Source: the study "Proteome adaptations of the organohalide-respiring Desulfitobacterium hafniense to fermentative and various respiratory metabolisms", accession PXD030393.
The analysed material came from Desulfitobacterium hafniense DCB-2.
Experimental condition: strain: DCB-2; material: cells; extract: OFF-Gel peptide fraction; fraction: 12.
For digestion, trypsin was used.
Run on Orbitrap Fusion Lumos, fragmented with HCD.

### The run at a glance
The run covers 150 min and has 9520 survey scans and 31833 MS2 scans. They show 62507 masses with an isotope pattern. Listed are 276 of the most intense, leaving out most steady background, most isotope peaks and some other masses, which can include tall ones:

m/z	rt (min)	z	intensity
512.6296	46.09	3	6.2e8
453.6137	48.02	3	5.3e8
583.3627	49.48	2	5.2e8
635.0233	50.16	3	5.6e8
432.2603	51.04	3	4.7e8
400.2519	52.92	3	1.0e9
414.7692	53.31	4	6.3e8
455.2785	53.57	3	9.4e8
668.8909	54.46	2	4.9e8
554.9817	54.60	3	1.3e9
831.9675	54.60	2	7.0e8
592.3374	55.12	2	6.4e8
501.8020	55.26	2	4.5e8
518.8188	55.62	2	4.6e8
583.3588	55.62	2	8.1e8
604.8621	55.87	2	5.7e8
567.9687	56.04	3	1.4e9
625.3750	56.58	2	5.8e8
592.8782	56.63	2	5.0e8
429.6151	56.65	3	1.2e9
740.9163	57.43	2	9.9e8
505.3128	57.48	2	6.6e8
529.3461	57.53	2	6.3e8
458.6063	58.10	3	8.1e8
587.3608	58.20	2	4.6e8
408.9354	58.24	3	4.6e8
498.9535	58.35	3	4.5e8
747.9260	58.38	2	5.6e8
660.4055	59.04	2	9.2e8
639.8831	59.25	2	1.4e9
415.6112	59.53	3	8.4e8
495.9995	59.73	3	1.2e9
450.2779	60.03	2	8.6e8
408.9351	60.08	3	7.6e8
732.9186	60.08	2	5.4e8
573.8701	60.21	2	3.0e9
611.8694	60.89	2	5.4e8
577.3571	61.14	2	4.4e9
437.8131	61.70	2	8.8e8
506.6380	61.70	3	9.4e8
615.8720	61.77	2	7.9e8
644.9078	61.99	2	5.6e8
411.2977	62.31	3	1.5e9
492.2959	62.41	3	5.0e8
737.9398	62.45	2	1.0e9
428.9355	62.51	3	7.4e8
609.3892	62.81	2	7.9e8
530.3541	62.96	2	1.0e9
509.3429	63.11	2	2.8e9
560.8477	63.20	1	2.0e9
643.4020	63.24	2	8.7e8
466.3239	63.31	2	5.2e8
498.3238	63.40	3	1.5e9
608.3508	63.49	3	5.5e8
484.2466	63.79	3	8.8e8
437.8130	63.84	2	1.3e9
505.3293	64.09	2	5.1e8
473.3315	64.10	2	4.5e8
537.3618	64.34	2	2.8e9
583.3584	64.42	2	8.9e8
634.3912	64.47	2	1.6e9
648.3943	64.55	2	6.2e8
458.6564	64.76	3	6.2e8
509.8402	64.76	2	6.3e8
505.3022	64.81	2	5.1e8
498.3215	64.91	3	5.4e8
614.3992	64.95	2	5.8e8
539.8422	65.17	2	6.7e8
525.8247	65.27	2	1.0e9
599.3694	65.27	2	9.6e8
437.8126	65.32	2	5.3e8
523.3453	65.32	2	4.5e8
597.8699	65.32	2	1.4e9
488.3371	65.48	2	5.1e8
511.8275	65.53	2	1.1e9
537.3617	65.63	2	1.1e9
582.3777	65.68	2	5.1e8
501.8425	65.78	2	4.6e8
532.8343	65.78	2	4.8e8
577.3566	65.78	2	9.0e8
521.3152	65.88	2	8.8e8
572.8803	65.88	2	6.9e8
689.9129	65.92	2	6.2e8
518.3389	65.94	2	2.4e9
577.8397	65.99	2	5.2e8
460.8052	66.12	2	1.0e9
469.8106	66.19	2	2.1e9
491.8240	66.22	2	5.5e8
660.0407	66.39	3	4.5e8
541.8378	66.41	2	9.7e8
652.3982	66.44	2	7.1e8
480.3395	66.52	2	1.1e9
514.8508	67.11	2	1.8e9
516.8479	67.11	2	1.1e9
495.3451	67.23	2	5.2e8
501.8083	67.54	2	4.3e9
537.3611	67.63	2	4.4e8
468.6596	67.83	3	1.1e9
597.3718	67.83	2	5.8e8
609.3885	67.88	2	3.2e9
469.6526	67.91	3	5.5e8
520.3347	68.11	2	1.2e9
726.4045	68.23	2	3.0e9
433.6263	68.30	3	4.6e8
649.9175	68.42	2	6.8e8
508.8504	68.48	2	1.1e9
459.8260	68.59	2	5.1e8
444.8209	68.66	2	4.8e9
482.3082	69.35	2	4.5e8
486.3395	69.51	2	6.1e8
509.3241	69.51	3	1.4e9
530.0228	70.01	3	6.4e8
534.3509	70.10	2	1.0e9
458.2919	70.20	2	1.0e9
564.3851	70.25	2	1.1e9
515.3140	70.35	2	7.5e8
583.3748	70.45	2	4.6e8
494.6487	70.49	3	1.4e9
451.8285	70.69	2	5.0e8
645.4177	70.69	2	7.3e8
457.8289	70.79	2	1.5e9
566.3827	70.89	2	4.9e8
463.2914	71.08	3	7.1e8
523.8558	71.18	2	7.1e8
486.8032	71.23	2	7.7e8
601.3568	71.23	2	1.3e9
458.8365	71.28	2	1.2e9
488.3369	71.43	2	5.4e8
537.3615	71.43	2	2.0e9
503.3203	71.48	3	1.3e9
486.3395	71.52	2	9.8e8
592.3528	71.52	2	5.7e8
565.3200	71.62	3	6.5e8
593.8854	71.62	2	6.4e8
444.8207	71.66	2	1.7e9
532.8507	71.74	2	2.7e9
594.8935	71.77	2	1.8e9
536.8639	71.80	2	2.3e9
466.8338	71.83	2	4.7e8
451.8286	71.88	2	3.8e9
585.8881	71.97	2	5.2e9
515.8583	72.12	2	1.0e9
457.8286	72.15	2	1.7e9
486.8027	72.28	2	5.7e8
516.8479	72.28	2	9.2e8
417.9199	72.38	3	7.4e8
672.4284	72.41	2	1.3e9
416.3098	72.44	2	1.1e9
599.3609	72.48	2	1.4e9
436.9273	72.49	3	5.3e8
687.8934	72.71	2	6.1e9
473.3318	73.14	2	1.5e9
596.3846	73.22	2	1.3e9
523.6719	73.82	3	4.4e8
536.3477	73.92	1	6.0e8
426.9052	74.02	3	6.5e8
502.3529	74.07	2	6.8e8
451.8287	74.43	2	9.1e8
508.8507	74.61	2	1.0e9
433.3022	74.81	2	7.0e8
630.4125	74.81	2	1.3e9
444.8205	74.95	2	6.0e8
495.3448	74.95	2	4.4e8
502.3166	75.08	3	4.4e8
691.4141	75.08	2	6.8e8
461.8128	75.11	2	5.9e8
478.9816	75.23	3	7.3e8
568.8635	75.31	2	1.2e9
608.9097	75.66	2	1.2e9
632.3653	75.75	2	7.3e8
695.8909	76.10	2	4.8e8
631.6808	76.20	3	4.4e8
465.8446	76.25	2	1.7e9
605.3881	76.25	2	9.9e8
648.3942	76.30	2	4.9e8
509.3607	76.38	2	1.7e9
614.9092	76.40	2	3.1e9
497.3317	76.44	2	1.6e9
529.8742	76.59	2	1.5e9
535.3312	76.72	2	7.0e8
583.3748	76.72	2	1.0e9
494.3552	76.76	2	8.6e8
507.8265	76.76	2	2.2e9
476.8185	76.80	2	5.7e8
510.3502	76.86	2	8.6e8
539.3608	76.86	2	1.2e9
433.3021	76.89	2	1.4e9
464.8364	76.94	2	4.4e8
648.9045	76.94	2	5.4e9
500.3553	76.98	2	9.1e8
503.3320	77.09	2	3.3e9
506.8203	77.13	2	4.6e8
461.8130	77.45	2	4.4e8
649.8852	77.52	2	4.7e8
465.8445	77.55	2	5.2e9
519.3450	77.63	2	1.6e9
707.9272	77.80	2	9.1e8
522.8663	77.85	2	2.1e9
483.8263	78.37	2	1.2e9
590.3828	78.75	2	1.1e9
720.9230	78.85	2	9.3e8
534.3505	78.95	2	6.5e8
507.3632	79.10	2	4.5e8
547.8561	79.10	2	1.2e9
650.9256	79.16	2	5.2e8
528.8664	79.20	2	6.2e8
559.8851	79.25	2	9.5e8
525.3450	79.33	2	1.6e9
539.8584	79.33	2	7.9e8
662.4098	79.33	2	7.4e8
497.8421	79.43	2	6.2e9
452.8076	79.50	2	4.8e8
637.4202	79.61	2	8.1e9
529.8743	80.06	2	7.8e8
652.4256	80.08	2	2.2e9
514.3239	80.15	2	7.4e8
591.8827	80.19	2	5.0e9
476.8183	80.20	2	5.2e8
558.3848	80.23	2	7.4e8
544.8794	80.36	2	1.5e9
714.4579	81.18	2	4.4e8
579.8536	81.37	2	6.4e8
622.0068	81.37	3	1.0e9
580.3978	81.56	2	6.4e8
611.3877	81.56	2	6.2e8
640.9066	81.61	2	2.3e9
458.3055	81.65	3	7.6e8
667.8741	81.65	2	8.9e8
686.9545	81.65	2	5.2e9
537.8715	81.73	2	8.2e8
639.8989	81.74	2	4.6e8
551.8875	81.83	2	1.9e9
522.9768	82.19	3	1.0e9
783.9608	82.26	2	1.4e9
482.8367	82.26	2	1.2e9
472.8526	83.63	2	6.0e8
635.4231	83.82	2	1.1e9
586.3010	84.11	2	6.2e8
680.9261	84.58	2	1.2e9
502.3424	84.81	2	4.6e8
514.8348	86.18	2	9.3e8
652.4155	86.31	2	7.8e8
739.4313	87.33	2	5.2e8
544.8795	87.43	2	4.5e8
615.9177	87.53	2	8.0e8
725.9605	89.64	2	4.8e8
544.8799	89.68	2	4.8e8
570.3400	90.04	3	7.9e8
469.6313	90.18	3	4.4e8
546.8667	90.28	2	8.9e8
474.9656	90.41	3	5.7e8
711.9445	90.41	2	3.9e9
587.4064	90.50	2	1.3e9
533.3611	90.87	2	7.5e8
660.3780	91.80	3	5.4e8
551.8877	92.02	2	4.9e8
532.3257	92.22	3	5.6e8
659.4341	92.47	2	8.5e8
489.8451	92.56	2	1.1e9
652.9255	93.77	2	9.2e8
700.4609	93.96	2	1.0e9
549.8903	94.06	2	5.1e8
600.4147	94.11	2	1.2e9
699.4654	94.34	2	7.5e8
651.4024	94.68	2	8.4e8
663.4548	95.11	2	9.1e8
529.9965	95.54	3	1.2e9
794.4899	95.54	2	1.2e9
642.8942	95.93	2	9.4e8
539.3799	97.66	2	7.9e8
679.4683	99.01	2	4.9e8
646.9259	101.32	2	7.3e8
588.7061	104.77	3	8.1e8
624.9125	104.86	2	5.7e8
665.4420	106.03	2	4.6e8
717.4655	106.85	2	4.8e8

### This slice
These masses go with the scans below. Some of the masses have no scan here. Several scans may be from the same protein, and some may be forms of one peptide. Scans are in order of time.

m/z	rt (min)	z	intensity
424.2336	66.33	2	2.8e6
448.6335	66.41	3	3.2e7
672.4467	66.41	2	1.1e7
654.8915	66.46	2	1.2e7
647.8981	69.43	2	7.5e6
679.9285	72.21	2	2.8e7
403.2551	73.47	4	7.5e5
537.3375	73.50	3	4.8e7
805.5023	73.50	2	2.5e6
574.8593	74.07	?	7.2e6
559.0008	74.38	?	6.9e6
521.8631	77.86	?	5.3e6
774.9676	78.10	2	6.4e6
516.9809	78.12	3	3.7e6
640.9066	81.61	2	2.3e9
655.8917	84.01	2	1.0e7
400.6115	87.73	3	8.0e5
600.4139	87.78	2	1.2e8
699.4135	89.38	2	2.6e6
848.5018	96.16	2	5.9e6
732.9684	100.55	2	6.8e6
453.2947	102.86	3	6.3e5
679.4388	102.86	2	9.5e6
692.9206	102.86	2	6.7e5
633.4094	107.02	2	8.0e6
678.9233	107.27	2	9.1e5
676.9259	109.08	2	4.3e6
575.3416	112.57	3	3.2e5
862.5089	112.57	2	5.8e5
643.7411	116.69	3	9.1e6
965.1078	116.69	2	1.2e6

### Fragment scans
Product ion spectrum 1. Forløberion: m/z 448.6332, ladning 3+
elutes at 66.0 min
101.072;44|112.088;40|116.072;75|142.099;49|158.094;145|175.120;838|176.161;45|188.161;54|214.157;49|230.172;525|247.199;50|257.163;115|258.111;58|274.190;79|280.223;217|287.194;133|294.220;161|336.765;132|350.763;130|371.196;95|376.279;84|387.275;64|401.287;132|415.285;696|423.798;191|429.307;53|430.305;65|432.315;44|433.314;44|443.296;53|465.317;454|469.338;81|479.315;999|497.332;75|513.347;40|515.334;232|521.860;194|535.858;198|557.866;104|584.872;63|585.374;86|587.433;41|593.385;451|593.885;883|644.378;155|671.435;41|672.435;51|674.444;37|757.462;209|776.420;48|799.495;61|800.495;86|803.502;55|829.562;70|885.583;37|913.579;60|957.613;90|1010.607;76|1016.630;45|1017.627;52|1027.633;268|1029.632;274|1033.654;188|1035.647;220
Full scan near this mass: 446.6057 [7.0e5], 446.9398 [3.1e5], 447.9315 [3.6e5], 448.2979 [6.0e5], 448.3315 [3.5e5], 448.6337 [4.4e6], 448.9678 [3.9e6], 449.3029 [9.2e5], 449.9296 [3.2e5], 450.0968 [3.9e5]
Fragment assignments:
175.120,y1 +R
274.190,y2 +V
387.275,y3 +I
515.334,y4 +Q
644.378,y5 +E
757.462,y6 +I
587.433,b1 +(tmt)-K(tmt)
294.220,b1(2+)
350.763,b2(2+) +I
829.562,b3 +E
415.285,b3(2+)
957.613,b4 +Q
479.315,b4(2+)
535.858,b5(2+) +I
158.094,y1-NH3
257.163,y2-NH3
258.111,internal EQ
371.196,internal IEQ
101.072,Q immonium
112.088,R-NH3 immonium
230.172,intact tag
Candidate: (tmt)-K(tmt)IEQIVR (confidence 99%)
Source protein: Proline--tRNA ligase (proS, B8FR28)

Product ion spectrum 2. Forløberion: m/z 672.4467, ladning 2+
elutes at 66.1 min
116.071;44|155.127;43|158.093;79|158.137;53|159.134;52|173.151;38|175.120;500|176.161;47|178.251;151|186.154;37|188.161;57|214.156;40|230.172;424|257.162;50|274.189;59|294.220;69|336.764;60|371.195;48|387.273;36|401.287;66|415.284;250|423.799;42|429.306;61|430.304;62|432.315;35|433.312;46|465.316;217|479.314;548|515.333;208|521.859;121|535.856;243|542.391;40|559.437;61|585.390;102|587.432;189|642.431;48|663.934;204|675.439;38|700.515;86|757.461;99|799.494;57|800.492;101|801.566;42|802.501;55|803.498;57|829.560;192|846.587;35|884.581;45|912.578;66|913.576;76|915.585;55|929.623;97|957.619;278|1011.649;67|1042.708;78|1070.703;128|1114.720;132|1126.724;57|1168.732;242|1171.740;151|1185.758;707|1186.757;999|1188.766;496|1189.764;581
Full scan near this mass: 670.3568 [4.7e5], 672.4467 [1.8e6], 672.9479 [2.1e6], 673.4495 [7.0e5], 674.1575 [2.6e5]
The same neutral mass as scan 1, in a different charge state and at about the same time. The peaks in common include that scan's b4, b4(2+), b5(2+), y1, y2, y3, y4 and y6.
Fragment assignments:
175.120,y1 +R
274.189,y2 +V
387.273,y3 +I
515.333,y4 +Q
757.461,y6 +IE
587.432,b1 +(tmt)-K(tmt)
700.515,b2 +I
829.560,b3 +E
957.619,b4 +Q
479.314,b4(2+)
1070.703,b5 +I
535.856,b5(2+)
585.390,b6(2+) +V
158.093,y1-NH3
257.162,y2-NH3
559.437,a1
801.566,a3
929.623,a4
1042.708,a5
663.934,precursor-NH3(2+)
371.195,internal IEQ
230.172,intact tag
Candidate: (tmt)-K(tmt)IEQIVR (confidence 99%)
Source protein: Proline--tRNA ligase (proS, B8FR28)

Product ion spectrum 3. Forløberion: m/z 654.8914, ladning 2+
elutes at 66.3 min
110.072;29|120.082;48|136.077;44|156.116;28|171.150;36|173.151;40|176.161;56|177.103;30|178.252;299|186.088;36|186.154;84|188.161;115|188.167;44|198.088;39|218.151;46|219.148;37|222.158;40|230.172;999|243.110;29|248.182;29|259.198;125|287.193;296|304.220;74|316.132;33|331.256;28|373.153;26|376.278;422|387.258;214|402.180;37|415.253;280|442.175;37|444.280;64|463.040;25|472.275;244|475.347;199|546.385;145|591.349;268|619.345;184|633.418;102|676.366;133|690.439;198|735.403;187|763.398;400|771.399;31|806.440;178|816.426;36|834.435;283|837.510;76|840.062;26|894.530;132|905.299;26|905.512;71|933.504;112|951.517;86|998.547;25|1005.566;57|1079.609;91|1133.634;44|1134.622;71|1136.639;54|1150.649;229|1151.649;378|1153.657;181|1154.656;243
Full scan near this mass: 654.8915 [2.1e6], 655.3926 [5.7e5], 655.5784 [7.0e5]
Fragment assignments:
376.278,y1 +K(tmt)
475.347,y2 +V
546.385,y3 +A
633.418,y4 +S
690.439,y5 +G
837.510,y6 +F
894.530,y7 +G
287.193,b1 +(tmt)-G
415.253,b2 +Q
472.275,b3 +G
619.345,b4 +F
676.366,b5 +G
763.398,b6 +S
834.435,b7 +A
933.504,b8 +V
1005.566,y8-NH3
816.426,b7-H2O
259.198,a1
387.258,a2
444.280,a3
591.349,a4
735.403,a6
806.440,a7
905.512,a8
186.088,internal QG
120.082,F immonium
230.172,intact tag
Candidate: (tmt)-GQGFGSAVK(tmt) (confidence 99%)
Source protein: Glutamyl-tRNA(Gln) amidotransferase subunit A (gatA, B8FXM3)

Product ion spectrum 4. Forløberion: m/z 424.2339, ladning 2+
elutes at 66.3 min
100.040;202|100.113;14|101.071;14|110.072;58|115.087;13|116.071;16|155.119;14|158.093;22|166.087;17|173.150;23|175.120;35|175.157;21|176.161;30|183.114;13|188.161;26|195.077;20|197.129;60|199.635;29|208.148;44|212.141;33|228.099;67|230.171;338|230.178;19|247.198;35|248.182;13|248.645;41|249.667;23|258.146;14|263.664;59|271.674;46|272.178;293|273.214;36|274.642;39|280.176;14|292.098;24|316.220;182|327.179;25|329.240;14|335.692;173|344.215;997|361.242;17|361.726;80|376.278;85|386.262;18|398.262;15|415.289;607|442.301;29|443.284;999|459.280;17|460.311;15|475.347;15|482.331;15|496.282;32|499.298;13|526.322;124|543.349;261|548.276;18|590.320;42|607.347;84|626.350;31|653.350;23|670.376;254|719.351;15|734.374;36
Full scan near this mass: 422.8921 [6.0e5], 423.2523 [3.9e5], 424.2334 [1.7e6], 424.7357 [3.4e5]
Fragment assignments: none
Candidate: no reliable match

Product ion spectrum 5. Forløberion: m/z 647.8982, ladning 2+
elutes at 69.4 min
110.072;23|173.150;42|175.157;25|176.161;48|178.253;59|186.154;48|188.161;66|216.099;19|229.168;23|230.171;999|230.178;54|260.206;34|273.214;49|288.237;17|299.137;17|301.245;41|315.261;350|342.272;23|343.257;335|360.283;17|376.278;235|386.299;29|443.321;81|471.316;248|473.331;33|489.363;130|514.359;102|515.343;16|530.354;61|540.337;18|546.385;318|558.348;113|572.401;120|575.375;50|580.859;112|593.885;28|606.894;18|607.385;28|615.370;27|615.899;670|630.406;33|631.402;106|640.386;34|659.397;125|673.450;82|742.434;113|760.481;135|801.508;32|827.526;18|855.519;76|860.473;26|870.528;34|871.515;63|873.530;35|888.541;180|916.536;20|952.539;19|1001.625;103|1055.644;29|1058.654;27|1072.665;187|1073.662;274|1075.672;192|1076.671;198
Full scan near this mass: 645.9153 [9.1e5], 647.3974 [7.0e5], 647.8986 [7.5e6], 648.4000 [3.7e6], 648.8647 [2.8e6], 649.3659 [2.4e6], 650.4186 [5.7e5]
Fragment assignments:
376.278,y1 +K(tmt)
489.363,y2 +L
952.539,y6
343.257,b1 +(tmt)-I
471.316,b2 +Q
558.348,b3 +S
659.397,b4 +T
572.401,y3-CH4SO
673.450,y4-CH4SO
760.481,y5-CH4SO
888.541,y6-CH4SO
540.337,b3-H2O
742.434,b5-CH4SO
855.519,b6-CH4SO
315.261,a1
443.321,a2
530.354,a3
631.402,a4
615.899,precursor-CH4SO(2+)
230.171,intact tag
Candidate: (tmt)-IQSTM(ox)LK(tmt) (confidence 80%)
Source protein: UPF0182 protein Dhaf_2777 (Dhaf_2777, B8FX82), if the peptide is right

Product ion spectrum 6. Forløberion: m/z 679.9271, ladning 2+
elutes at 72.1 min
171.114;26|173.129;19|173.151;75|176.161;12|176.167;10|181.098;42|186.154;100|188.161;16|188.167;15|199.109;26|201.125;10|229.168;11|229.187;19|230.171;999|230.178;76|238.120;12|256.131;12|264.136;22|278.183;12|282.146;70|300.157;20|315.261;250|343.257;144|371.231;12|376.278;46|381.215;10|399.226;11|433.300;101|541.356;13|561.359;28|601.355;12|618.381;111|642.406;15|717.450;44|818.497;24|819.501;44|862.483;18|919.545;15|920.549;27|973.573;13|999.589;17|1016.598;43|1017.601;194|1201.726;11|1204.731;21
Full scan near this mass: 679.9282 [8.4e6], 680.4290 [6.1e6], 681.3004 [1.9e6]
Fragment assignments:
376.278,y1 +K(tmt)
433.300,y2 +G
561.359,y3 +Q
618.381,y4 +G
717.450,y5 +V
818.497,y6 +T
919.545,y7 +T
1016.598,y8 +P
343.257,b1 +(tmt)-I
541.356,b3 +PT
642.406,b4 +T
601.355,y4-NH3
315.261,a1
282.146,internal PTT-H2O
300.157,internal PTT
399.226,internal PTTV
230.171,intact tag
Candidate: (tmt)-IPTTVGQGK(tmt) (confidence 99%)
Source protein: Nitrate reductase gamma subunit (Dhaf_0256, B8G0Q5)

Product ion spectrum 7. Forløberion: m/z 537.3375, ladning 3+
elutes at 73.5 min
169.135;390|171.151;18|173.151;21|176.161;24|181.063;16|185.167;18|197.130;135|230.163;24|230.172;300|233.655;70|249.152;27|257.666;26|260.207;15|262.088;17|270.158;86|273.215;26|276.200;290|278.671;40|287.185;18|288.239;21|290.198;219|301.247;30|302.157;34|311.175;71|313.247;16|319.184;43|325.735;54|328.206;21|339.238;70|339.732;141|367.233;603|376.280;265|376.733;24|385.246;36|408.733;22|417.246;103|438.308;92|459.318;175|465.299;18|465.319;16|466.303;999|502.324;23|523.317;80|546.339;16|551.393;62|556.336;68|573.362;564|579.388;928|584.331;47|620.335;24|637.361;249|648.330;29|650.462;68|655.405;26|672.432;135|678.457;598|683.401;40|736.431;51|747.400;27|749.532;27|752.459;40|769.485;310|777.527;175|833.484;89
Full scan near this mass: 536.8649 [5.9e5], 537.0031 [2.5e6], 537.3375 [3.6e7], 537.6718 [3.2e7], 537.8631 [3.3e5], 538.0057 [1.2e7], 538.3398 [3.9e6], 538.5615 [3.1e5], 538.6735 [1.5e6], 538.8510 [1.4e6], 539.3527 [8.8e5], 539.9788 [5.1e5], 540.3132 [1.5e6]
Fragment assignments:
376.280,y1 +K(tmt)
523.317,y2 +M(ox)
637.361,y3 +N
319.184,y3(2+)
736.431,y4 +V
833.484,y5 +P
417.246,y5(2+)
367.233,b1 +(tmt)-H
466.303,b2 +V
233.655,b2(2+)
579.388,b3 +I
290.198,b3(2+)
678.457,b4 +V
339.732,b4(2+)
777.527,b5 +V
459.318,y2-CH4SO
573.362,y3-CH4SO
620.335,y3-NH3
287.185,y3-CH4SO(2+)
672.432,y4-CH4SO
769.485,y5-CH4SO
385.246,y5-CH4SO(2+)
408.733,y5-NH3(2+)
339.238,a1
438.308,a2
551.393,a3
650.462,a4
749.532,a5
169.135,internal VP-CO
197.130,internal VP
262.088,internal NM(ox)
311.175,internal PVN
230.172,intact tag
Candidate: (tmt)-HVIVVPVNM(ox)K(tmt) (confidence 99%)
Source protein: Proline--tRNA ligase (proS, B8FR28)

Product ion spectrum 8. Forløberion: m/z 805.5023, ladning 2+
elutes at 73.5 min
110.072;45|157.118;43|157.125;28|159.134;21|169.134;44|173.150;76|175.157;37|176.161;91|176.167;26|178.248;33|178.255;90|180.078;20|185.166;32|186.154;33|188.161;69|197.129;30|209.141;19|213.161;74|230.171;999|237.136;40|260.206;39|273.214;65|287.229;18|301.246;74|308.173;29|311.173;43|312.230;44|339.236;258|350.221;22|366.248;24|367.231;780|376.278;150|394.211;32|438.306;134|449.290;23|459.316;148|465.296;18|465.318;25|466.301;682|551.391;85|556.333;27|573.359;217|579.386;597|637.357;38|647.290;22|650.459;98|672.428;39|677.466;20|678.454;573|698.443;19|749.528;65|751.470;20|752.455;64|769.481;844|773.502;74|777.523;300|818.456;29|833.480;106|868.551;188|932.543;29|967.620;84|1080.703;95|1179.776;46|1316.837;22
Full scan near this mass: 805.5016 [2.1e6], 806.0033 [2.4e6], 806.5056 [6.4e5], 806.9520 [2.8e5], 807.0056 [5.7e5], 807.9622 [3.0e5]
Same neutral mass as scan 7, in a different charge state and at about the same time. Recurring here: scan 7's b1, b2, b3, b4, b5, y1, y3 and y5.
Fragment assignments:
376.278,y1 +K(tmt)
637.357,y3 +NM(ox)
833.480,y5 +PV
932.543,y6 +V
367.231,b1 +(tmt)-H
466.301,b2 +V
579.386,b3 +I
678.454,b4 +V
777.523,b5 +V
459.316,y2-CH4SO
573.359,y3-CH4SO
672.428,y4-CH4SO
769.481,y5-CH4SO
868.551,y6-CH4SO
967.620,y7-CH4SO
1080.703,y8-CH4SO
1179.776,y9-CH4SO
339.236,a1
438.306,a2
551.391,a3
650.459,a4
749.528,a5
773.502,precursor-CH4SO(2+)
169.134,internal VP-CO
185.166,internal VI-CO
197.129,internal VP
213.161,internal VI
311.173,internal PVN
312.230,internal VIV
110.072,H immonium
230.171,intact tag
Candidate: (tmt)-HVIVVPVNM(ox)K(tmt) (confidence 99%)
Source protein: Proline--tRNA ligase (proS, B8FR28)

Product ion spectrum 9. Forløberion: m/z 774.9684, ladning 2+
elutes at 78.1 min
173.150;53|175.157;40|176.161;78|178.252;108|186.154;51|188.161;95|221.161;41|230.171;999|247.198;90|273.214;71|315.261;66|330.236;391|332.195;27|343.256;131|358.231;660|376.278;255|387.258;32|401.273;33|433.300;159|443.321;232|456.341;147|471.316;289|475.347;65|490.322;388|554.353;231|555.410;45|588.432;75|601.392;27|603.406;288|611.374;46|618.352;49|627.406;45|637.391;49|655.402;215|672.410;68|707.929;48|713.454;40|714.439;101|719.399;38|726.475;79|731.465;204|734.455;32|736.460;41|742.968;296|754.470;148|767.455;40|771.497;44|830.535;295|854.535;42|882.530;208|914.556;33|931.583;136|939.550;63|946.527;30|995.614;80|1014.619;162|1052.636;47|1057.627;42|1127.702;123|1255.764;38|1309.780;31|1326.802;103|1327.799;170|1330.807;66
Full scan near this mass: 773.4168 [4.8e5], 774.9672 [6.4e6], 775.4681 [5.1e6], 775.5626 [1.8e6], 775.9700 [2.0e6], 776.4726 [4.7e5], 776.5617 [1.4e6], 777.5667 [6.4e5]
Fragment assignments:
376.278,y1 +K(tmt)
433.300,y2 +G
490.322,y3 +G
603.406,y4 +L
731.465,y5 +Q
830.535,y6 +V
931.583,y7 +T
358.231,b1 +(tmt)-Q
471.316,b2 +L
618.352,b3 +M(ox)
719.399,b4 +T
946.527,b6 +VQ
714.439,y5-NH3
914.556,y7-NH3
1014.619,y8-CH4SO
1127.702,y9-CH4SO
554.353,b3-CH4SO
655.402,b4-CH4SO
754.470,b5-CH4SO
882.530,b6-CH4SO
995.614,b7-CH4SO
1052.636,b8-CH4SO
330.236,a1
443.321,a2
742.968,precursor-CH4SO(2+)
230.171,intact tag
Candidate: (tmt)-QLM(ox)TVQLGGK(tmt) (confidence 99%)
Source protein: GMP synthase [glutamine-hydrolyzing] (guaA, B8FNW7)

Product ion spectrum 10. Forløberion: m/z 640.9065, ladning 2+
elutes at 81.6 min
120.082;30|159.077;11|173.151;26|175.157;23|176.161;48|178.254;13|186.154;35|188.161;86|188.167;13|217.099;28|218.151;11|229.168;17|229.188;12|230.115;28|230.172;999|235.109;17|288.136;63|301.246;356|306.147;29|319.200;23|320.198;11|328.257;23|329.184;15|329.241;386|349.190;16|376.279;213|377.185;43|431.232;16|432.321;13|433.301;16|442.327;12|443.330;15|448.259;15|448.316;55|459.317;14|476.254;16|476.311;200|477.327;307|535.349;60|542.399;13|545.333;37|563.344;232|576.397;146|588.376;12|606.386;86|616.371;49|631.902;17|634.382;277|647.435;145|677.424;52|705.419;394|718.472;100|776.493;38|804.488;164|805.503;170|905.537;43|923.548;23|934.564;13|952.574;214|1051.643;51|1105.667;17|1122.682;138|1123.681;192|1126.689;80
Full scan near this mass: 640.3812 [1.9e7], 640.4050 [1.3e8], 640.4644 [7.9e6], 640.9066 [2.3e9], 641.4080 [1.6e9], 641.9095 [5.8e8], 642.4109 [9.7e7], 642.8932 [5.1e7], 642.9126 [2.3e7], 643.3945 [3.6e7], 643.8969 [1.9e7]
Fragment assignments:
376.279,y1 +K(tmt)
477.327,y2 +T
576.397,y3 +V
647.435,y4 +A
718.472,y5 +A
805.503,y6 +S
952.574,y7 +F
329.241,b1 +(tmt)-V
476.311,b2 +F
563.344,b3 +S
634.382,b4 +A
705.419,b5 +A
804.488,b6 +V
905.537,b7 +T
459.317,y2-H2O
934.564,y7-H2O
545.333,b3-H2O
616.371,b4-H2O
301.246,a1
448.316,a2
535.349,a3
606.386,a4
677.424,a5
776.493,a6
631.902,precursor-H2O(2+)
159.077,internal SA
217.099,internal FS-H2O
230.115,internal SAA
235.109,internal FS
288.136,internal FSA-H2O
306.147,internal FSA
329.184,internal SAAV
377.185,internal FSAA
120.082,F immonium
230.172,intact tag
Candidate: (tmt)-VFSAAVTK(tmt) (confidence 99%)
Source protein: Trigger factor 1 (tig1, Q24SJ8)

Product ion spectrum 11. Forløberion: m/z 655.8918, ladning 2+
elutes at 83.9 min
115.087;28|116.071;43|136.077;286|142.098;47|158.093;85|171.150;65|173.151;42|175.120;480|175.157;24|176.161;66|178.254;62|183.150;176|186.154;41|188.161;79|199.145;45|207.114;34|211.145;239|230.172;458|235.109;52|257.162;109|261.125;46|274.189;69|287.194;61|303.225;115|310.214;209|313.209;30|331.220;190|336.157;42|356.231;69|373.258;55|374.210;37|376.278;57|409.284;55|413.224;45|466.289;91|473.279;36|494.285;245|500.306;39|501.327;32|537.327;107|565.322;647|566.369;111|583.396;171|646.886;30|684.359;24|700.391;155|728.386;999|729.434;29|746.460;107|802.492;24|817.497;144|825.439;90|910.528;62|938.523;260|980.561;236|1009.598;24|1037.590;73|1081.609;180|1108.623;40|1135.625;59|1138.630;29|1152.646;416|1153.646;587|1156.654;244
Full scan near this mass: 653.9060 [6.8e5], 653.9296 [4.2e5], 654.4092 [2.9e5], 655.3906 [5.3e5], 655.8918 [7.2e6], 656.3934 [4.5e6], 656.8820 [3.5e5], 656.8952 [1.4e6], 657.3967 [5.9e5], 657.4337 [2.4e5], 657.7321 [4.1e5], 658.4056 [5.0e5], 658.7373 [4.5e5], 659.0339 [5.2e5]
Fragment assignments:
175.120,y1 +R
274.189,y2 +V
373.258,y3 +V
583.396,y5 +PI
746.460,y6 +Y
817.497,y7 +A
980.561,y8 +Y
331.220,b1 +(tmt)-T
494.285,b2 +Y
565.322,b3 +A
728.386,b4 +Y
825.439,b5 +P
938.523,b6 +I
1037.590,b7 +V
158.093,y1-NH3
257.162,y2-NH3
356.231,y3-NH3
566.369,y5-NH3
729.434,y6-NH3
303.225,a1
466.289,a2
537.327,a3
700.391,a4
910.528,a6
1009.598,a7
646.886,precursor-H2O(2+)
171.150,internal VV-CO
183.150,internal PI-CO
199.145,internal VV
207.114,internal YA-CO
211.145,internal PI
235.109,internal YA
261.125,internal YP
310.214,internal PIV
374.210,internal YPI
409.284,internal PIVV
473.279,internal YPIV
136.077,Y immonium
230.172,intact tag
Candidate: (tmt)-TYAYPIVVR (confidence 99%)
Source protein: GMP synthase [glutamine-hydrolyzing] (guaA, B8FNW7)

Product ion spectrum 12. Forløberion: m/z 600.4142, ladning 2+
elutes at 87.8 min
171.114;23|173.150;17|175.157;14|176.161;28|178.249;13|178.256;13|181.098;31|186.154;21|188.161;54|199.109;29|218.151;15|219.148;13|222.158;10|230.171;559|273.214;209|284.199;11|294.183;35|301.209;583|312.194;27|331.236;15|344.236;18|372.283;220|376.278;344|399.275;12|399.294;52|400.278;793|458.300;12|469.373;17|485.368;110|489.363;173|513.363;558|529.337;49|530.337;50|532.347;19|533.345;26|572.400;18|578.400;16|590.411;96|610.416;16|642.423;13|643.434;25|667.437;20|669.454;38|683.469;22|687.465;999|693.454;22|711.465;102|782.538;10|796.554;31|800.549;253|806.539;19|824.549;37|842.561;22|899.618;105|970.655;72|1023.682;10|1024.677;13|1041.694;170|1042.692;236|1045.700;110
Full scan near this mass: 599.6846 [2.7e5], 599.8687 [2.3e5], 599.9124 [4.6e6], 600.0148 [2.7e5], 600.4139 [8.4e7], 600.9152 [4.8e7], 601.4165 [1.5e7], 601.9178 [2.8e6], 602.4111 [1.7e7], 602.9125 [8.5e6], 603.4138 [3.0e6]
Fragment assignments:
376.278,y1 +K(tmt)
489.363,y2 +I
590.411,y3 +T
687.465,y4 +P
344.236,y4(2+)
800.549,y5 +L
899.618,y6 +V
301.209,b1 +(tmt)-A
400.278,b2 +V
513.363,b3 +L
610.416,b4 +P
711.465,b5 +T
824.549,b6 +I
572.400,y3-H2O
669.454,y4-H2O
782.538,y5-H2O
693.454,b5-H2O
806.539,b6-H2O
273.214,a1
372.283,a2
485.368,a3
683.469,a5
796.554,a6
171.114,internal PT-CO
181.098,internal PT-H2O
199.109,internal PT
294.183,internal LPT-H2O
312.194,internal LPT
230.171,intact tag
Candidate: (tmt)-AVLPTIK(tmt) (confidence 99%)
Source protein: GMP synthase [glutamine-hydrolyzing] (guaA, B8FNW7)

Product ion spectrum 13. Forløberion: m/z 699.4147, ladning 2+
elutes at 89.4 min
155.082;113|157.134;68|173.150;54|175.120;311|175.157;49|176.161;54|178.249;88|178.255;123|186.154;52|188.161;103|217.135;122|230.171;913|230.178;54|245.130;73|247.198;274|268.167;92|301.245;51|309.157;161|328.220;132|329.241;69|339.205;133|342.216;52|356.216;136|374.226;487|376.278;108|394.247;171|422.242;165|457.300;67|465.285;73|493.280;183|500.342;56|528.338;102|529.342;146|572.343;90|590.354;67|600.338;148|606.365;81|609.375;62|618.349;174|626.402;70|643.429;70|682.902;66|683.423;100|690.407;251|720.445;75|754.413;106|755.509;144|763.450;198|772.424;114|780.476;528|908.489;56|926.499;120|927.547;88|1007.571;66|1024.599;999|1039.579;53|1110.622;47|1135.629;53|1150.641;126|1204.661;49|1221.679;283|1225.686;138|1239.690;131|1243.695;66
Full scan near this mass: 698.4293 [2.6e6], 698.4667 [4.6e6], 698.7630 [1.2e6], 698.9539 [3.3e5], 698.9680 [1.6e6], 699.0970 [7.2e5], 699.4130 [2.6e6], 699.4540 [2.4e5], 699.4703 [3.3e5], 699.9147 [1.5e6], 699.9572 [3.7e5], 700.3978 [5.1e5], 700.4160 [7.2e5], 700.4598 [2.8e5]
Fragment assignments: none
Candidate: no confident match

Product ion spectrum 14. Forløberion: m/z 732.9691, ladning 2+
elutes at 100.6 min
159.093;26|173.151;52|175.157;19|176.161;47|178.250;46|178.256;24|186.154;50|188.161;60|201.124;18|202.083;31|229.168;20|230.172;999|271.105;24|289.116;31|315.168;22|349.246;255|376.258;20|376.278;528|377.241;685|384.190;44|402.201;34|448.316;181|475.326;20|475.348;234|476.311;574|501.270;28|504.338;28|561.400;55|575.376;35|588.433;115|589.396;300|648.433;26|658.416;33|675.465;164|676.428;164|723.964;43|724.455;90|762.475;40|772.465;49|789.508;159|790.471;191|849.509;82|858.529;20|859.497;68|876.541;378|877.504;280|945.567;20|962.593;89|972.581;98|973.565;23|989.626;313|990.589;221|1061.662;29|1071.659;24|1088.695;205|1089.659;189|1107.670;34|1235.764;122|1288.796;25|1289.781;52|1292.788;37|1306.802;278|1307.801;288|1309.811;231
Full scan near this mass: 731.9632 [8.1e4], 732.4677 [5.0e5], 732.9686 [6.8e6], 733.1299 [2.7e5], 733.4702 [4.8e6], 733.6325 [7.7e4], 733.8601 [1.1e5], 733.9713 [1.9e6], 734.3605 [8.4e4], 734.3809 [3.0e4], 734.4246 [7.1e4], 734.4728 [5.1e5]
Fragment assignments:
376.278,y1 +K(tmt)
475.348,y2 +V
588.433,y3 +L
675.465,y4 +S
789.508,y5 +N
876.541,y6 +S
989.626,y7 +L
1088.695,y8 +V
377.241,b1 +(tmt)-F
476.311,b2 +V
589.396,b3 +L
676.428,b4 +S
790.471,b5 +N
877.504,b6 +S
990.589,b7 +L
1089.659,b8 +V
858.529,y6-H2O
658.416,b4-H2O
772.465,b5-H2O
859.497,b6-H2O
972.581,b7-H2O
973.565,b7-NH3
349.246,a1
448.316,a2
561.400,a3
648.433,a4
762.475,a5
849.509,a6
962.593,a7
1061.662,a8
723.964,precursor-H2O(2+)
724.455,precursor-NH3(2+)
201.124,internal LS
202.083,internal SN
271.105,internal SNS-H2O
289.116,internal SNS
315.168,internal LSN
402.201,internal LSNS
230.172,intact tag
Candidate: (tmt)-FVLSNSLVK(tmt) (confidence 99%)
Source protein: Uncharacterized protein (Dhaf_3985, B8FSY2)

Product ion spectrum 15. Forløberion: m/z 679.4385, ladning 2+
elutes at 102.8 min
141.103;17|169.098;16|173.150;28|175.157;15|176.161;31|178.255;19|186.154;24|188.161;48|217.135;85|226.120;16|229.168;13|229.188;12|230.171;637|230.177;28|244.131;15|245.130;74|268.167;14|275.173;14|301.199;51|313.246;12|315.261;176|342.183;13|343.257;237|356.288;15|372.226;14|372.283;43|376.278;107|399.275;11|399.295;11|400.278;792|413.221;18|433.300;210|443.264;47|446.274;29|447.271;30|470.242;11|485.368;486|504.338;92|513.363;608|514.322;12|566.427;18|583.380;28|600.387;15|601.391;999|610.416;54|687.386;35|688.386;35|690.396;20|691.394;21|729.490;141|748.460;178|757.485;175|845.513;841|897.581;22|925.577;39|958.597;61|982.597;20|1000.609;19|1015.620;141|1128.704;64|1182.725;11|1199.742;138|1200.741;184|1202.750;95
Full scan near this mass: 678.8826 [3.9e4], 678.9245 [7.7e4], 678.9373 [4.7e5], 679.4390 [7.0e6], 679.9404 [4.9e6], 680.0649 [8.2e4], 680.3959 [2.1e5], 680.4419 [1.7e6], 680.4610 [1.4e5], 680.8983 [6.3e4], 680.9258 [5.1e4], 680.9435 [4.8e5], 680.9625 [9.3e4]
Fragment assignments:
376.278,y1 +K(tmt)
433.300,y2 +G
504.338,y3 +A
601.391,y4 +P
301.199,y4(2+)
748.460,y5 +F
845.513,y6 +P
958.597,y7 +L
1015.620,y8 +G
343.257,b1 +(tmt)-L
400.278,b2 +G
513.363,b3 +L
610.416,b4 +P
757.485,b5 +F
925.577,b7 +PA
982.597,b8 +G
583.380,y4-H2O
315.261,a1
372.283,a2
485.368,a3
729.490,a5
897.581,a7
141.103,internal PA-CO
169.098,internal PA
217.135,internal PF-CO
226.120,internal PAG
245.130,internal PF
268.167,internal GLP
342.183,internal PFP
413.221,internal PFPA
470.242,internal PFPAG
230.171,intact tag
Candidate: (tmt)-LGLPFPAGK(tmt) (confidence 99%)
Source protein: N(6)-L-threonylcarbamoyladenine synthase (Dhaf_3503, B8FQ60)

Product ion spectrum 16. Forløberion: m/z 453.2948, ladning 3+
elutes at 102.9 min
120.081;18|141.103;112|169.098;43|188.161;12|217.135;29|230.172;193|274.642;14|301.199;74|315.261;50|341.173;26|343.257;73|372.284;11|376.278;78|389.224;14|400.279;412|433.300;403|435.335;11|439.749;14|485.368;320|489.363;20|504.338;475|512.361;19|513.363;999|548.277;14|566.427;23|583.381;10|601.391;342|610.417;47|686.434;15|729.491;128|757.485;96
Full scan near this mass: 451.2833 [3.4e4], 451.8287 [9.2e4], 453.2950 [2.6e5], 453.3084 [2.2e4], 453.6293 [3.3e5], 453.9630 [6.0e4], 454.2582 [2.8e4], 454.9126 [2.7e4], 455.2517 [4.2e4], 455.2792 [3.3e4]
Same neutral mass as scan 15, in a different charge state and at about the same time. Shared peaks include scan 15's b3, b4, b5, y1, y2, y3, y4 and y4(2+).
Fragment assignments:
376.278,y1 +K(tmt)
433.300,y2 +G
504.338,y3 +A
601.391,y4 +P
301.199,y4(2+)
343.257,b1 +(tmt)-L
400.279,b2 +G
513.363,b3 +L
610.417,b4 +P
757.485,b5 +F
583.381,y4-H2O
315.261,a1
372.284,a2
485.368,a3
729.491,a5
141.103,internal PA-CO
169.098,internal PA
120.081,F immonium
230.172,intact tag
Candidate: (tmt)-LGLPFPAGK(tmt) (confidence 99%)
Source protein: N(6)-L-threonylcarbamoyladenine synthase (Dhaf_3503, B8FQ60)

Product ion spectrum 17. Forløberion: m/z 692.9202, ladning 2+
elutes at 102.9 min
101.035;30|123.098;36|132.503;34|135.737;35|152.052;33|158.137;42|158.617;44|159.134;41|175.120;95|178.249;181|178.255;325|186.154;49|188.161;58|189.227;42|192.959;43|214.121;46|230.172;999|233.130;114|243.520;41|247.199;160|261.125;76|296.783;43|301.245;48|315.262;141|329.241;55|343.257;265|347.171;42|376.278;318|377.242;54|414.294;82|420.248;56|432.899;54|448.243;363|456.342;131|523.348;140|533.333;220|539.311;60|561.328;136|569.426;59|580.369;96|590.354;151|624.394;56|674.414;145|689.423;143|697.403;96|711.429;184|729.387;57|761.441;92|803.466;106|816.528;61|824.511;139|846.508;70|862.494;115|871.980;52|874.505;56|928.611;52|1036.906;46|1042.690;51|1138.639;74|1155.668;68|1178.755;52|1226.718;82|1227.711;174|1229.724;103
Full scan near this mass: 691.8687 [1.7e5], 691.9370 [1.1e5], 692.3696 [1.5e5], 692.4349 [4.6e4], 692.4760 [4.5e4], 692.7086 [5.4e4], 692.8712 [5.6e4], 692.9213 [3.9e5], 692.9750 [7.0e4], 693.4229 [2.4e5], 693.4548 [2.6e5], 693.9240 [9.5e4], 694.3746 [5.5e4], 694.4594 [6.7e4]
Fragment assignments:
376.278,y1 +K(tmt)
523.348,y2 +F
624.394,y3 +T
711.429,y4 +S
824.511,y5 +I
448.243,b1 +(tmt)-W(diox)
561.328,b2 +I
674.414,b3 +I
761.441,b4 +S
862.494,b5 +T
420.248,a1
533.333,a2
230.172,intact tag
Candidate: (tmt)-W(diox)IISTFK(tmt) (confidence 90%)
Source protein: DUF4177 domain-containing protein (Dhaf_2089, B8FRY8)

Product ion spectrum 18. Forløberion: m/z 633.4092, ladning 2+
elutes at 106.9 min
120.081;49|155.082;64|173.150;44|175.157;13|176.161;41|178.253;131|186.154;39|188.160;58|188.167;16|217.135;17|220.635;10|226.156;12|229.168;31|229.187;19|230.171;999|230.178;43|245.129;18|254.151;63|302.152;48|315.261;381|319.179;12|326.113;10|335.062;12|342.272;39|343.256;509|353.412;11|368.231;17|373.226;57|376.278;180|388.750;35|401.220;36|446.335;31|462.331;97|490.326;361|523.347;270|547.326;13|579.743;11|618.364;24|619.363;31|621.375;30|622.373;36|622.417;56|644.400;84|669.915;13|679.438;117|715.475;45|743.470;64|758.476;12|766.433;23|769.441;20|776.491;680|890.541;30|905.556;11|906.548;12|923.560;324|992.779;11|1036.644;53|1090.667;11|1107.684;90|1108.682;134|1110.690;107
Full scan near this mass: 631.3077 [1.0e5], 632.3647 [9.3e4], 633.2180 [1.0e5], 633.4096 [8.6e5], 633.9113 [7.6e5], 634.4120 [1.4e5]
Fragment assignments:
376.278,y1 +K(tmt)
523.347,y2 +F
622.417,y3 +V
679.438,y4 +G
776.491,y5 +P
388.750,y5(2+)
923.560,y6 +F
343.256,b1 +(tmt)-I
490.326,b2 +F
644.400,b4 +PG
743.470,b5 +V
890.541,b6 +F
315.261,a1
462.331,a2
715.475,a5
155.082,internal PG
217.135,internal FP-CO
245.129,internal FP
254.151,internal PGV
302.152,internal FPG
401.220,internal FPGV
120.081,F immonium
230.171,intact tag
Candidate: (tmt)-IFPGVFK(tmt) (confidence 99%)
Source protein: UPF0182 protein Dhaf_2777 (Dhaf_2777, B8FX82)

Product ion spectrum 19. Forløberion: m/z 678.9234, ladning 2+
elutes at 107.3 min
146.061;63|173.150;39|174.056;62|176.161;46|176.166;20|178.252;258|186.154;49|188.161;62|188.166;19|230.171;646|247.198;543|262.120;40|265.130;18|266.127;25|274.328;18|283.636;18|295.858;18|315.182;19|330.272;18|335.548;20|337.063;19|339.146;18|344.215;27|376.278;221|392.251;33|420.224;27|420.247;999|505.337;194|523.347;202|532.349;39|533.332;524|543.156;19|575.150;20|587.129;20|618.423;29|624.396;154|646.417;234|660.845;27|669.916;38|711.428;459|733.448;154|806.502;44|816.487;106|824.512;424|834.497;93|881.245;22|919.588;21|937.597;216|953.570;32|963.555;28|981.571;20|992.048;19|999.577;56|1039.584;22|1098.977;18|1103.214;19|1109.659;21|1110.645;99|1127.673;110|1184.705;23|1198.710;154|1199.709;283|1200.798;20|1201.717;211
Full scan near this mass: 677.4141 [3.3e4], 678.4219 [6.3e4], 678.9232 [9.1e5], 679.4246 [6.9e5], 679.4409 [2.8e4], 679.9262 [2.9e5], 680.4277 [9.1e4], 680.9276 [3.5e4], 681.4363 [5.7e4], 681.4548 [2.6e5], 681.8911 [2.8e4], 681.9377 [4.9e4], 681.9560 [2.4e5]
Relative to scan 17, this peptide measures about 27.99 Da lighter. Shared peaks include scan 17's y1, y2, y3, y4 and y5. Shifted by that mass: that scan's b1 to 420.247, b2 to 533.332, b3 to 646.417, b4 to 733.448, b5 to 834.497.
Fragment assignments:
376.278,y1 +K(tmt)
523.347,y2 +F
624.396,y3 +T
711.428,y4 +S
824.512,y5 +I
937.597,y6 +I
420.247,b1 +(tmt)-W(kyn)
533.332,b2 +I
646.417,b3 +I
733.448,b4 +S
834.497,b5 +T
981.571,b6 +F
806.502,y5-H2O
919.588,y6-H2O
816.487,b5-H2O
963.555,b6-H2O
392.251,a1
505.337,a2
618.423,a3
953.570,a6
669.916,precursor-H2O(2+)
230.171,intact tag
Candidate: (tmt)-W(kyn)IISTFK(tmt) (confidence 90%)
Source protein: DUF4177 domain-containing protein (Dhaf_2089, B8FRY8)

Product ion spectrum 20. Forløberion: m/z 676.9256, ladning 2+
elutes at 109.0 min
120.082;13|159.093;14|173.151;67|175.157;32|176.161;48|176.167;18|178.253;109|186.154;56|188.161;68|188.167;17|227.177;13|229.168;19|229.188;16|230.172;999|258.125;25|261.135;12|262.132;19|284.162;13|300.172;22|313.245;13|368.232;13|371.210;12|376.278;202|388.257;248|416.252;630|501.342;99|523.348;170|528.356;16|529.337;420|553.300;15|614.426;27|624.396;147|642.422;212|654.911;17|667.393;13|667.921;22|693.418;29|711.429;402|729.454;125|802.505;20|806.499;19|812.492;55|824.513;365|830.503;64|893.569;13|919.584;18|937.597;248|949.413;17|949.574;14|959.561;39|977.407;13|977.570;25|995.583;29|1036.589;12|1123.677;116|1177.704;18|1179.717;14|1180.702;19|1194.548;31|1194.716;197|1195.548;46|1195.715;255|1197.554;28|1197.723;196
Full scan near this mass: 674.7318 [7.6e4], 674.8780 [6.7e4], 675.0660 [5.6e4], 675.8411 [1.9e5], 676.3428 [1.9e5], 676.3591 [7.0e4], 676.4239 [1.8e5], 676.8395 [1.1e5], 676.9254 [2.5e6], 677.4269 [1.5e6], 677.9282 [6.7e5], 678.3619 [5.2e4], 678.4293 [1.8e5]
Against scan 19, this peptide measures about 4.00 Da lighter. Recurring here: scan 19's y1, y2, y3, y4, y5 and y6. Moved by the same mass: that scan's b1 to 416.252, b2 to 529.337, b3 to 642.422, b4 to 729.454, b5 to 830.503.
Fragment assignments:
376.278,y1 +K(tmt)
523.348,y2 +F
624.396,y3 +T
711.429,y4 +S
824.513,y5 +I
937.597,y6 +I
416.252,b1 +(tmt)-W
529.337,b2 +I
642.422,b3 +I
729.454,b4 +S
830.503,b5 +T
977.570,b6 +F
693.418,y4-H2O
806.499,y5-H2O
919.584,y6-H2O
812.492,b5-H2O
959.561,b6-H2O
388.257,a1
501.342,a2
614.426,a3
802.505,a5
949.574,a6
667.921,precursor-H2O(2+)
227.177,internal II
120.082,F immonium
159.093,W immonium
230.172,intact tag
Candidate: (tmt)-WIISTFK(tmt) (confidence 99%)
Source protein: DUF4177 domain-containing protein (Dhaf_2089, B8FRY8)

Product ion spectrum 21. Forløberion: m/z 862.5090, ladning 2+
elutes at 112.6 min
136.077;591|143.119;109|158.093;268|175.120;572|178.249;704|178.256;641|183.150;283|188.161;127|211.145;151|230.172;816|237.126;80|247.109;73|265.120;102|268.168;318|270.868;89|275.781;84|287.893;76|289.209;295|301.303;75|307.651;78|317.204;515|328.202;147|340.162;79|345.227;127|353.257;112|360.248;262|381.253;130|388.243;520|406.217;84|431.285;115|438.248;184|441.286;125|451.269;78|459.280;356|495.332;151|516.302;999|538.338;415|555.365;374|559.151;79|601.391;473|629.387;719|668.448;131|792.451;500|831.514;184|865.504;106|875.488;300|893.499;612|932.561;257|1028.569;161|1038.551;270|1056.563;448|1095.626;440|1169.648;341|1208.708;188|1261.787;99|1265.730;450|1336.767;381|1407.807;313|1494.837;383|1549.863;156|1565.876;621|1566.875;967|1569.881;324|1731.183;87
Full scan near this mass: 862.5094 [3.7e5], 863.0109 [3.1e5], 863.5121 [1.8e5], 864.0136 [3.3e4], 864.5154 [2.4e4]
Fragment assignments:
175.120,y1 +R
345.227,y3 +GL
555.365,y5 +PL
668.448,y6 +L
831.514,y7 +Y
932.561,y8 +T
1095.626,y9 +Y
1208.708,y10 +I
1265.730,y11 +G
1336.767,y12 +A
1407.807,y13 +A
317.204,b1 +(tmt)-S
388.243,b2 +A
459.280,b3 +A
516.302,b4 +G
629.387,b5 +I
792.451,b6 +Y
893.499,b7 +T
1056.563,b8 +Y
1169.648,b9 +L
158.093,y1-NH3
328.202,y3-NH3
441.286,y4-NH3
538.338,y5-NH3
875.488,b7-H2O
1038.551,b8-H2O
289.209,a1
360.248,a2
431.285,a3
601.391,a5
865.504,a7
1028.569,a8
183.150,internal LP-CO
211.145,internal LP
237.126,internal YT-CO
247.109,internal YT-H2O
265.120,internal YT
268.168,internal PLG
381.253,internal LPLG
136.077,Y immonium
230.172,intact tag
Candidate: (tmt)-SAAGIYTYLPLGLR (confidence 99%)
Source protein: Proline--tRNA ligase (proS, B8FR28)

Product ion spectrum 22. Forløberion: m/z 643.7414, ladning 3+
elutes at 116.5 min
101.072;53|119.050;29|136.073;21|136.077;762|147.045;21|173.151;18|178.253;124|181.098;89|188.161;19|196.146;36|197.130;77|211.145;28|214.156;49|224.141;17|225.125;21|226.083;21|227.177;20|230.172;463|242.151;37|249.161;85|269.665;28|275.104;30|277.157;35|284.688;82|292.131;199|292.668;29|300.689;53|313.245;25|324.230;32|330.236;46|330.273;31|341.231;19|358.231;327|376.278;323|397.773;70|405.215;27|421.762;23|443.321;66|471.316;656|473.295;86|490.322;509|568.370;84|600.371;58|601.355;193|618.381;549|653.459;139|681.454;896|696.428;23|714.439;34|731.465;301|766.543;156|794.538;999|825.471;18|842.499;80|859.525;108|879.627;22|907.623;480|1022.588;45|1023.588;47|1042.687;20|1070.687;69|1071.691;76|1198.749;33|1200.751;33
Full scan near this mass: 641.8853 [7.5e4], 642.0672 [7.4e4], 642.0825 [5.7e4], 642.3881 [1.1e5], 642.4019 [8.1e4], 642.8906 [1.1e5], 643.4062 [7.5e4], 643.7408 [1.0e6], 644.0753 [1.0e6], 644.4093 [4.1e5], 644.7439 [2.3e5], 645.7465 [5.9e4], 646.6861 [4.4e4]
Fragment assignments:
376.278,y1 +K(tmt)
490.322,y2 +N
618.381,y3 +Q
731.465,y4 +I
859.525,y5 +Q
1022.588,y6 +Y
358.231,b1 +(tmt)-Q
471.316,b2 +L
568.370,b3 +P
681.454,b4 +L
794.538,b5 +L
907.623,b6 +L
1070.687,b7 +Y
1198.749,b8 +Q
473.295,y2-NH3
600.371,y3-H2O
601.355,y3-NH3
714.439,y4-NH3
842.499,y5-NH3
330.236,a1
443.321,a2
653.459,a4
766.543,a5
879.627,a6
1042.687,a7
211.145,internal LP
214.156,internal QI-CO
227.177,internal LL
242.151,internal QI
249.161,internal LY-CO
277.157,internal LY
292.131,internal YQ
324.230,internal LPL
405.215,internal LYQ
101.072,Q immonium
136.077,Y immonium
230.172,intact tag
1023.588,y6+i
1071.691,b7+i
Candidate: (tmt)-QLPLLLYQIQNK(tmt) (confidence 99%)
Source protein: Proline--tRNA ligase (proS, B8FR28)

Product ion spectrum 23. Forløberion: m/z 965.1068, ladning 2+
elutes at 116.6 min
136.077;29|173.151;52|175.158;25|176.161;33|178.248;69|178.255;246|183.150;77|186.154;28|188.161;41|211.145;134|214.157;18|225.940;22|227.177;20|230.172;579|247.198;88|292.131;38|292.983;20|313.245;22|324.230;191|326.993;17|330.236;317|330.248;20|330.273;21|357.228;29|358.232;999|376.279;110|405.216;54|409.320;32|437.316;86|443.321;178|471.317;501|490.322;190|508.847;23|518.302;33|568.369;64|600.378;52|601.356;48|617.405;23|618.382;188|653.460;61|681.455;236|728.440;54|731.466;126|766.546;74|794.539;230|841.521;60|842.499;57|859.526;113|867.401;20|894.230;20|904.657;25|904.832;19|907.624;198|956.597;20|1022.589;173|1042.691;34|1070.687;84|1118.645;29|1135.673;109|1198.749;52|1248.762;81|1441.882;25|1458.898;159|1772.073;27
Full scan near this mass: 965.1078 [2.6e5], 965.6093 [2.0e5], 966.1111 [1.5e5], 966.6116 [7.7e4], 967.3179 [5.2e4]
Same neutral mass as scan 22, at another charge and at about the same time. Shared peaks include that scan's b7, b8, y1, y2, y3, y4, y5 and y6.
Fragment assignments:
376.279,y1 +K(tmt)
490.322,y2 +N
618.382,y3 +Q
731.466,y4 +I
859.526,y5 +Q
1022.589,y6 +Y
1135.673,y7 +L
1248.762,y8 +L
1458.898,y10 +PL
358.232,b1 +(tmt)-Q
471.317,b2 +L
568.369,b3 +P
681.455,b4 +L
794.539,b5 +L
907.624,b6 +L
1070.687,b7 +Y
1198.749,b8 +Q
601.356,y3-NH3
842.499,y5-NH3
1118.645,y7-NH3
1441.882,y10-NH3
330.236,a1
443.321,a2
653.460,a4
766.546,a5
1042.691,a7
956.597,precursor-NH3(2+)
183.150,internal LP-CO
211.145,internal LP
227.177,internal LL
292.131,internal YQ
324.230,internal LPL
405.216,internal LYQ
437.316,internal LPLL
518.302,internal LLYQ
600.378,internal PLLLY
728.440,internal PLLLYQ
136.077,Y immonium
230.172,intact tag
Candidate: (tmt)-QLPLLLYQIQNK(tmt) (confidence 99%)
Source protein: Proline--tRNA ligase (proS, B8FR28)

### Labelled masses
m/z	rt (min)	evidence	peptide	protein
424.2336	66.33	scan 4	not assigned	-
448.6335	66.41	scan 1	(tmt)-K(tmt)IEQIVR	proS
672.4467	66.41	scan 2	(tmt)-K(tmt)IEQIVR	proS
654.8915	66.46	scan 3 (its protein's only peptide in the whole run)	(tmt)-GQGFGSAVK(tmt)	gatA (rests on one peptide)
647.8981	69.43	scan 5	(tmt)-IQSTM(ox)LK(tmt) (uncertain)	UPF0182 protein Dhaf_2777 (B8FX82), if the peptide is right
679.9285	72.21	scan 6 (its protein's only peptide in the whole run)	(tmt)-IPTTVGQGK(tmt)	Nitrate reductase gamma subunit (B8G0Q5) (rests on one peptide)
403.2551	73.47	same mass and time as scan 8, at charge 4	(tmt)-HVIVVPVNM(ox)K(tmt)	proS
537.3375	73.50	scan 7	(tmt)-HVIVVPVNM(ox)K(tmt)	proS
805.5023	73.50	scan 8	(tmt)-HVIVVPVNM(ox)K(tmt)	proS
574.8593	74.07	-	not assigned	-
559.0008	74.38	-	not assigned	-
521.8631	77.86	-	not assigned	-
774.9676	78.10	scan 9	(tmt)-QLM(ox)TVQLGGK(tmt)	guaA
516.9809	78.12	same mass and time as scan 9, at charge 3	(tmt)-QLM(ox)TVQLGGK(tmt)	guaA
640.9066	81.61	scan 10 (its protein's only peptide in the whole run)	(tmt)-VFSAAVTK(tmt)	tig1 (rests on one peptide)
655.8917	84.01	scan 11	(tmt)-TYAYPIVVR	guaA
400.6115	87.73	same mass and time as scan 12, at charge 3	(tmt)-AVLPTIK(tmt)	guaA
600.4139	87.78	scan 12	(tmt)-AVLPTIK(tmt)	guaA
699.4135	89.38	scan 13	not assigned	-
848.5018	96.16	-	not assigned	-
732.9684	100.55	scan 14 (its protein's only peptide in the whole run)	(tmt)-FVLSNSLVK(tmt)	Uncharacterized protein (B8FSY2) (rests on one peptide)
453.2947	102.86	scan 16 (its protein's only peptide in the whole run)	(tmt)-LGLPFPAGK(tmt)	N(6)-L-threonylcarbamoyladenine synthase (B8FQ60) (rests on one peptide)
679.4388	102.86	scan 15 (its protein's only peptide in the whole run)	(tmt)-LGLPFPAGK(tmt)	N(6)-L-threonylcarbamoyladenine synthase (B8FQ60) (rests on one peptide)
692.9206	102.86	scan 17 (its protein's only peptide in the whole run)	(tmt)-W(diox)IISTFK(tmt)	DUF4177 domain-containing protein (B8FRY8) (rests on one peptide)
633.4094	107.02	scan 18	(tmt)-IFPGVFK(tmt)	UPF0182 protein Dhaf_2777 (B8FX82)
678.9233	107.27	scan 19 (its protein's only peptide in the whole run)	(tmt)-W(kyn)IISTFK(tmt)	DUF4177 domain-containing protein (B8FRY8) (rests on one peptide)
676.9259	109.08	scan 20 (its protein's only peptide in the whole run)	(tmt)-WIISTFK(tmt)	DUF4177 domain-containing protein (B8FRY8) (rests on one peptide)
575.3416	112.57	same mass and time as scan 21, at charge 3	(tmt)-SAAGIYTYLPLGLR	proS
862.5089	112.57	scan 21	(tmt)-SAAGIYTYLPLGLR	proS
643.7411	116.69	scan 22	(tmt)-QLPLLLYQIQNK(tmt)	proS
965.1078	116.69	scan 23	(tmt)-QLPLLLYQIQNK(tmt)	proS

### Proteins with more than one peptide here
- Scans 1, 2, 7, 8, 21, 22 and 23: 4 peptides of Proline--tRNA ligase (proS, B8FR28). These scans cover residues 35-48, 52-58, 127-138 and 474-483 of its 575 residues.
- Scans 9, 11 and 12: 3 peptides of GMP synthase [glutamine-hydrolyzing] (guaA, B8FNW7). These scans cover residues 86-95, 434-440 and 450-458 of its 510 residues.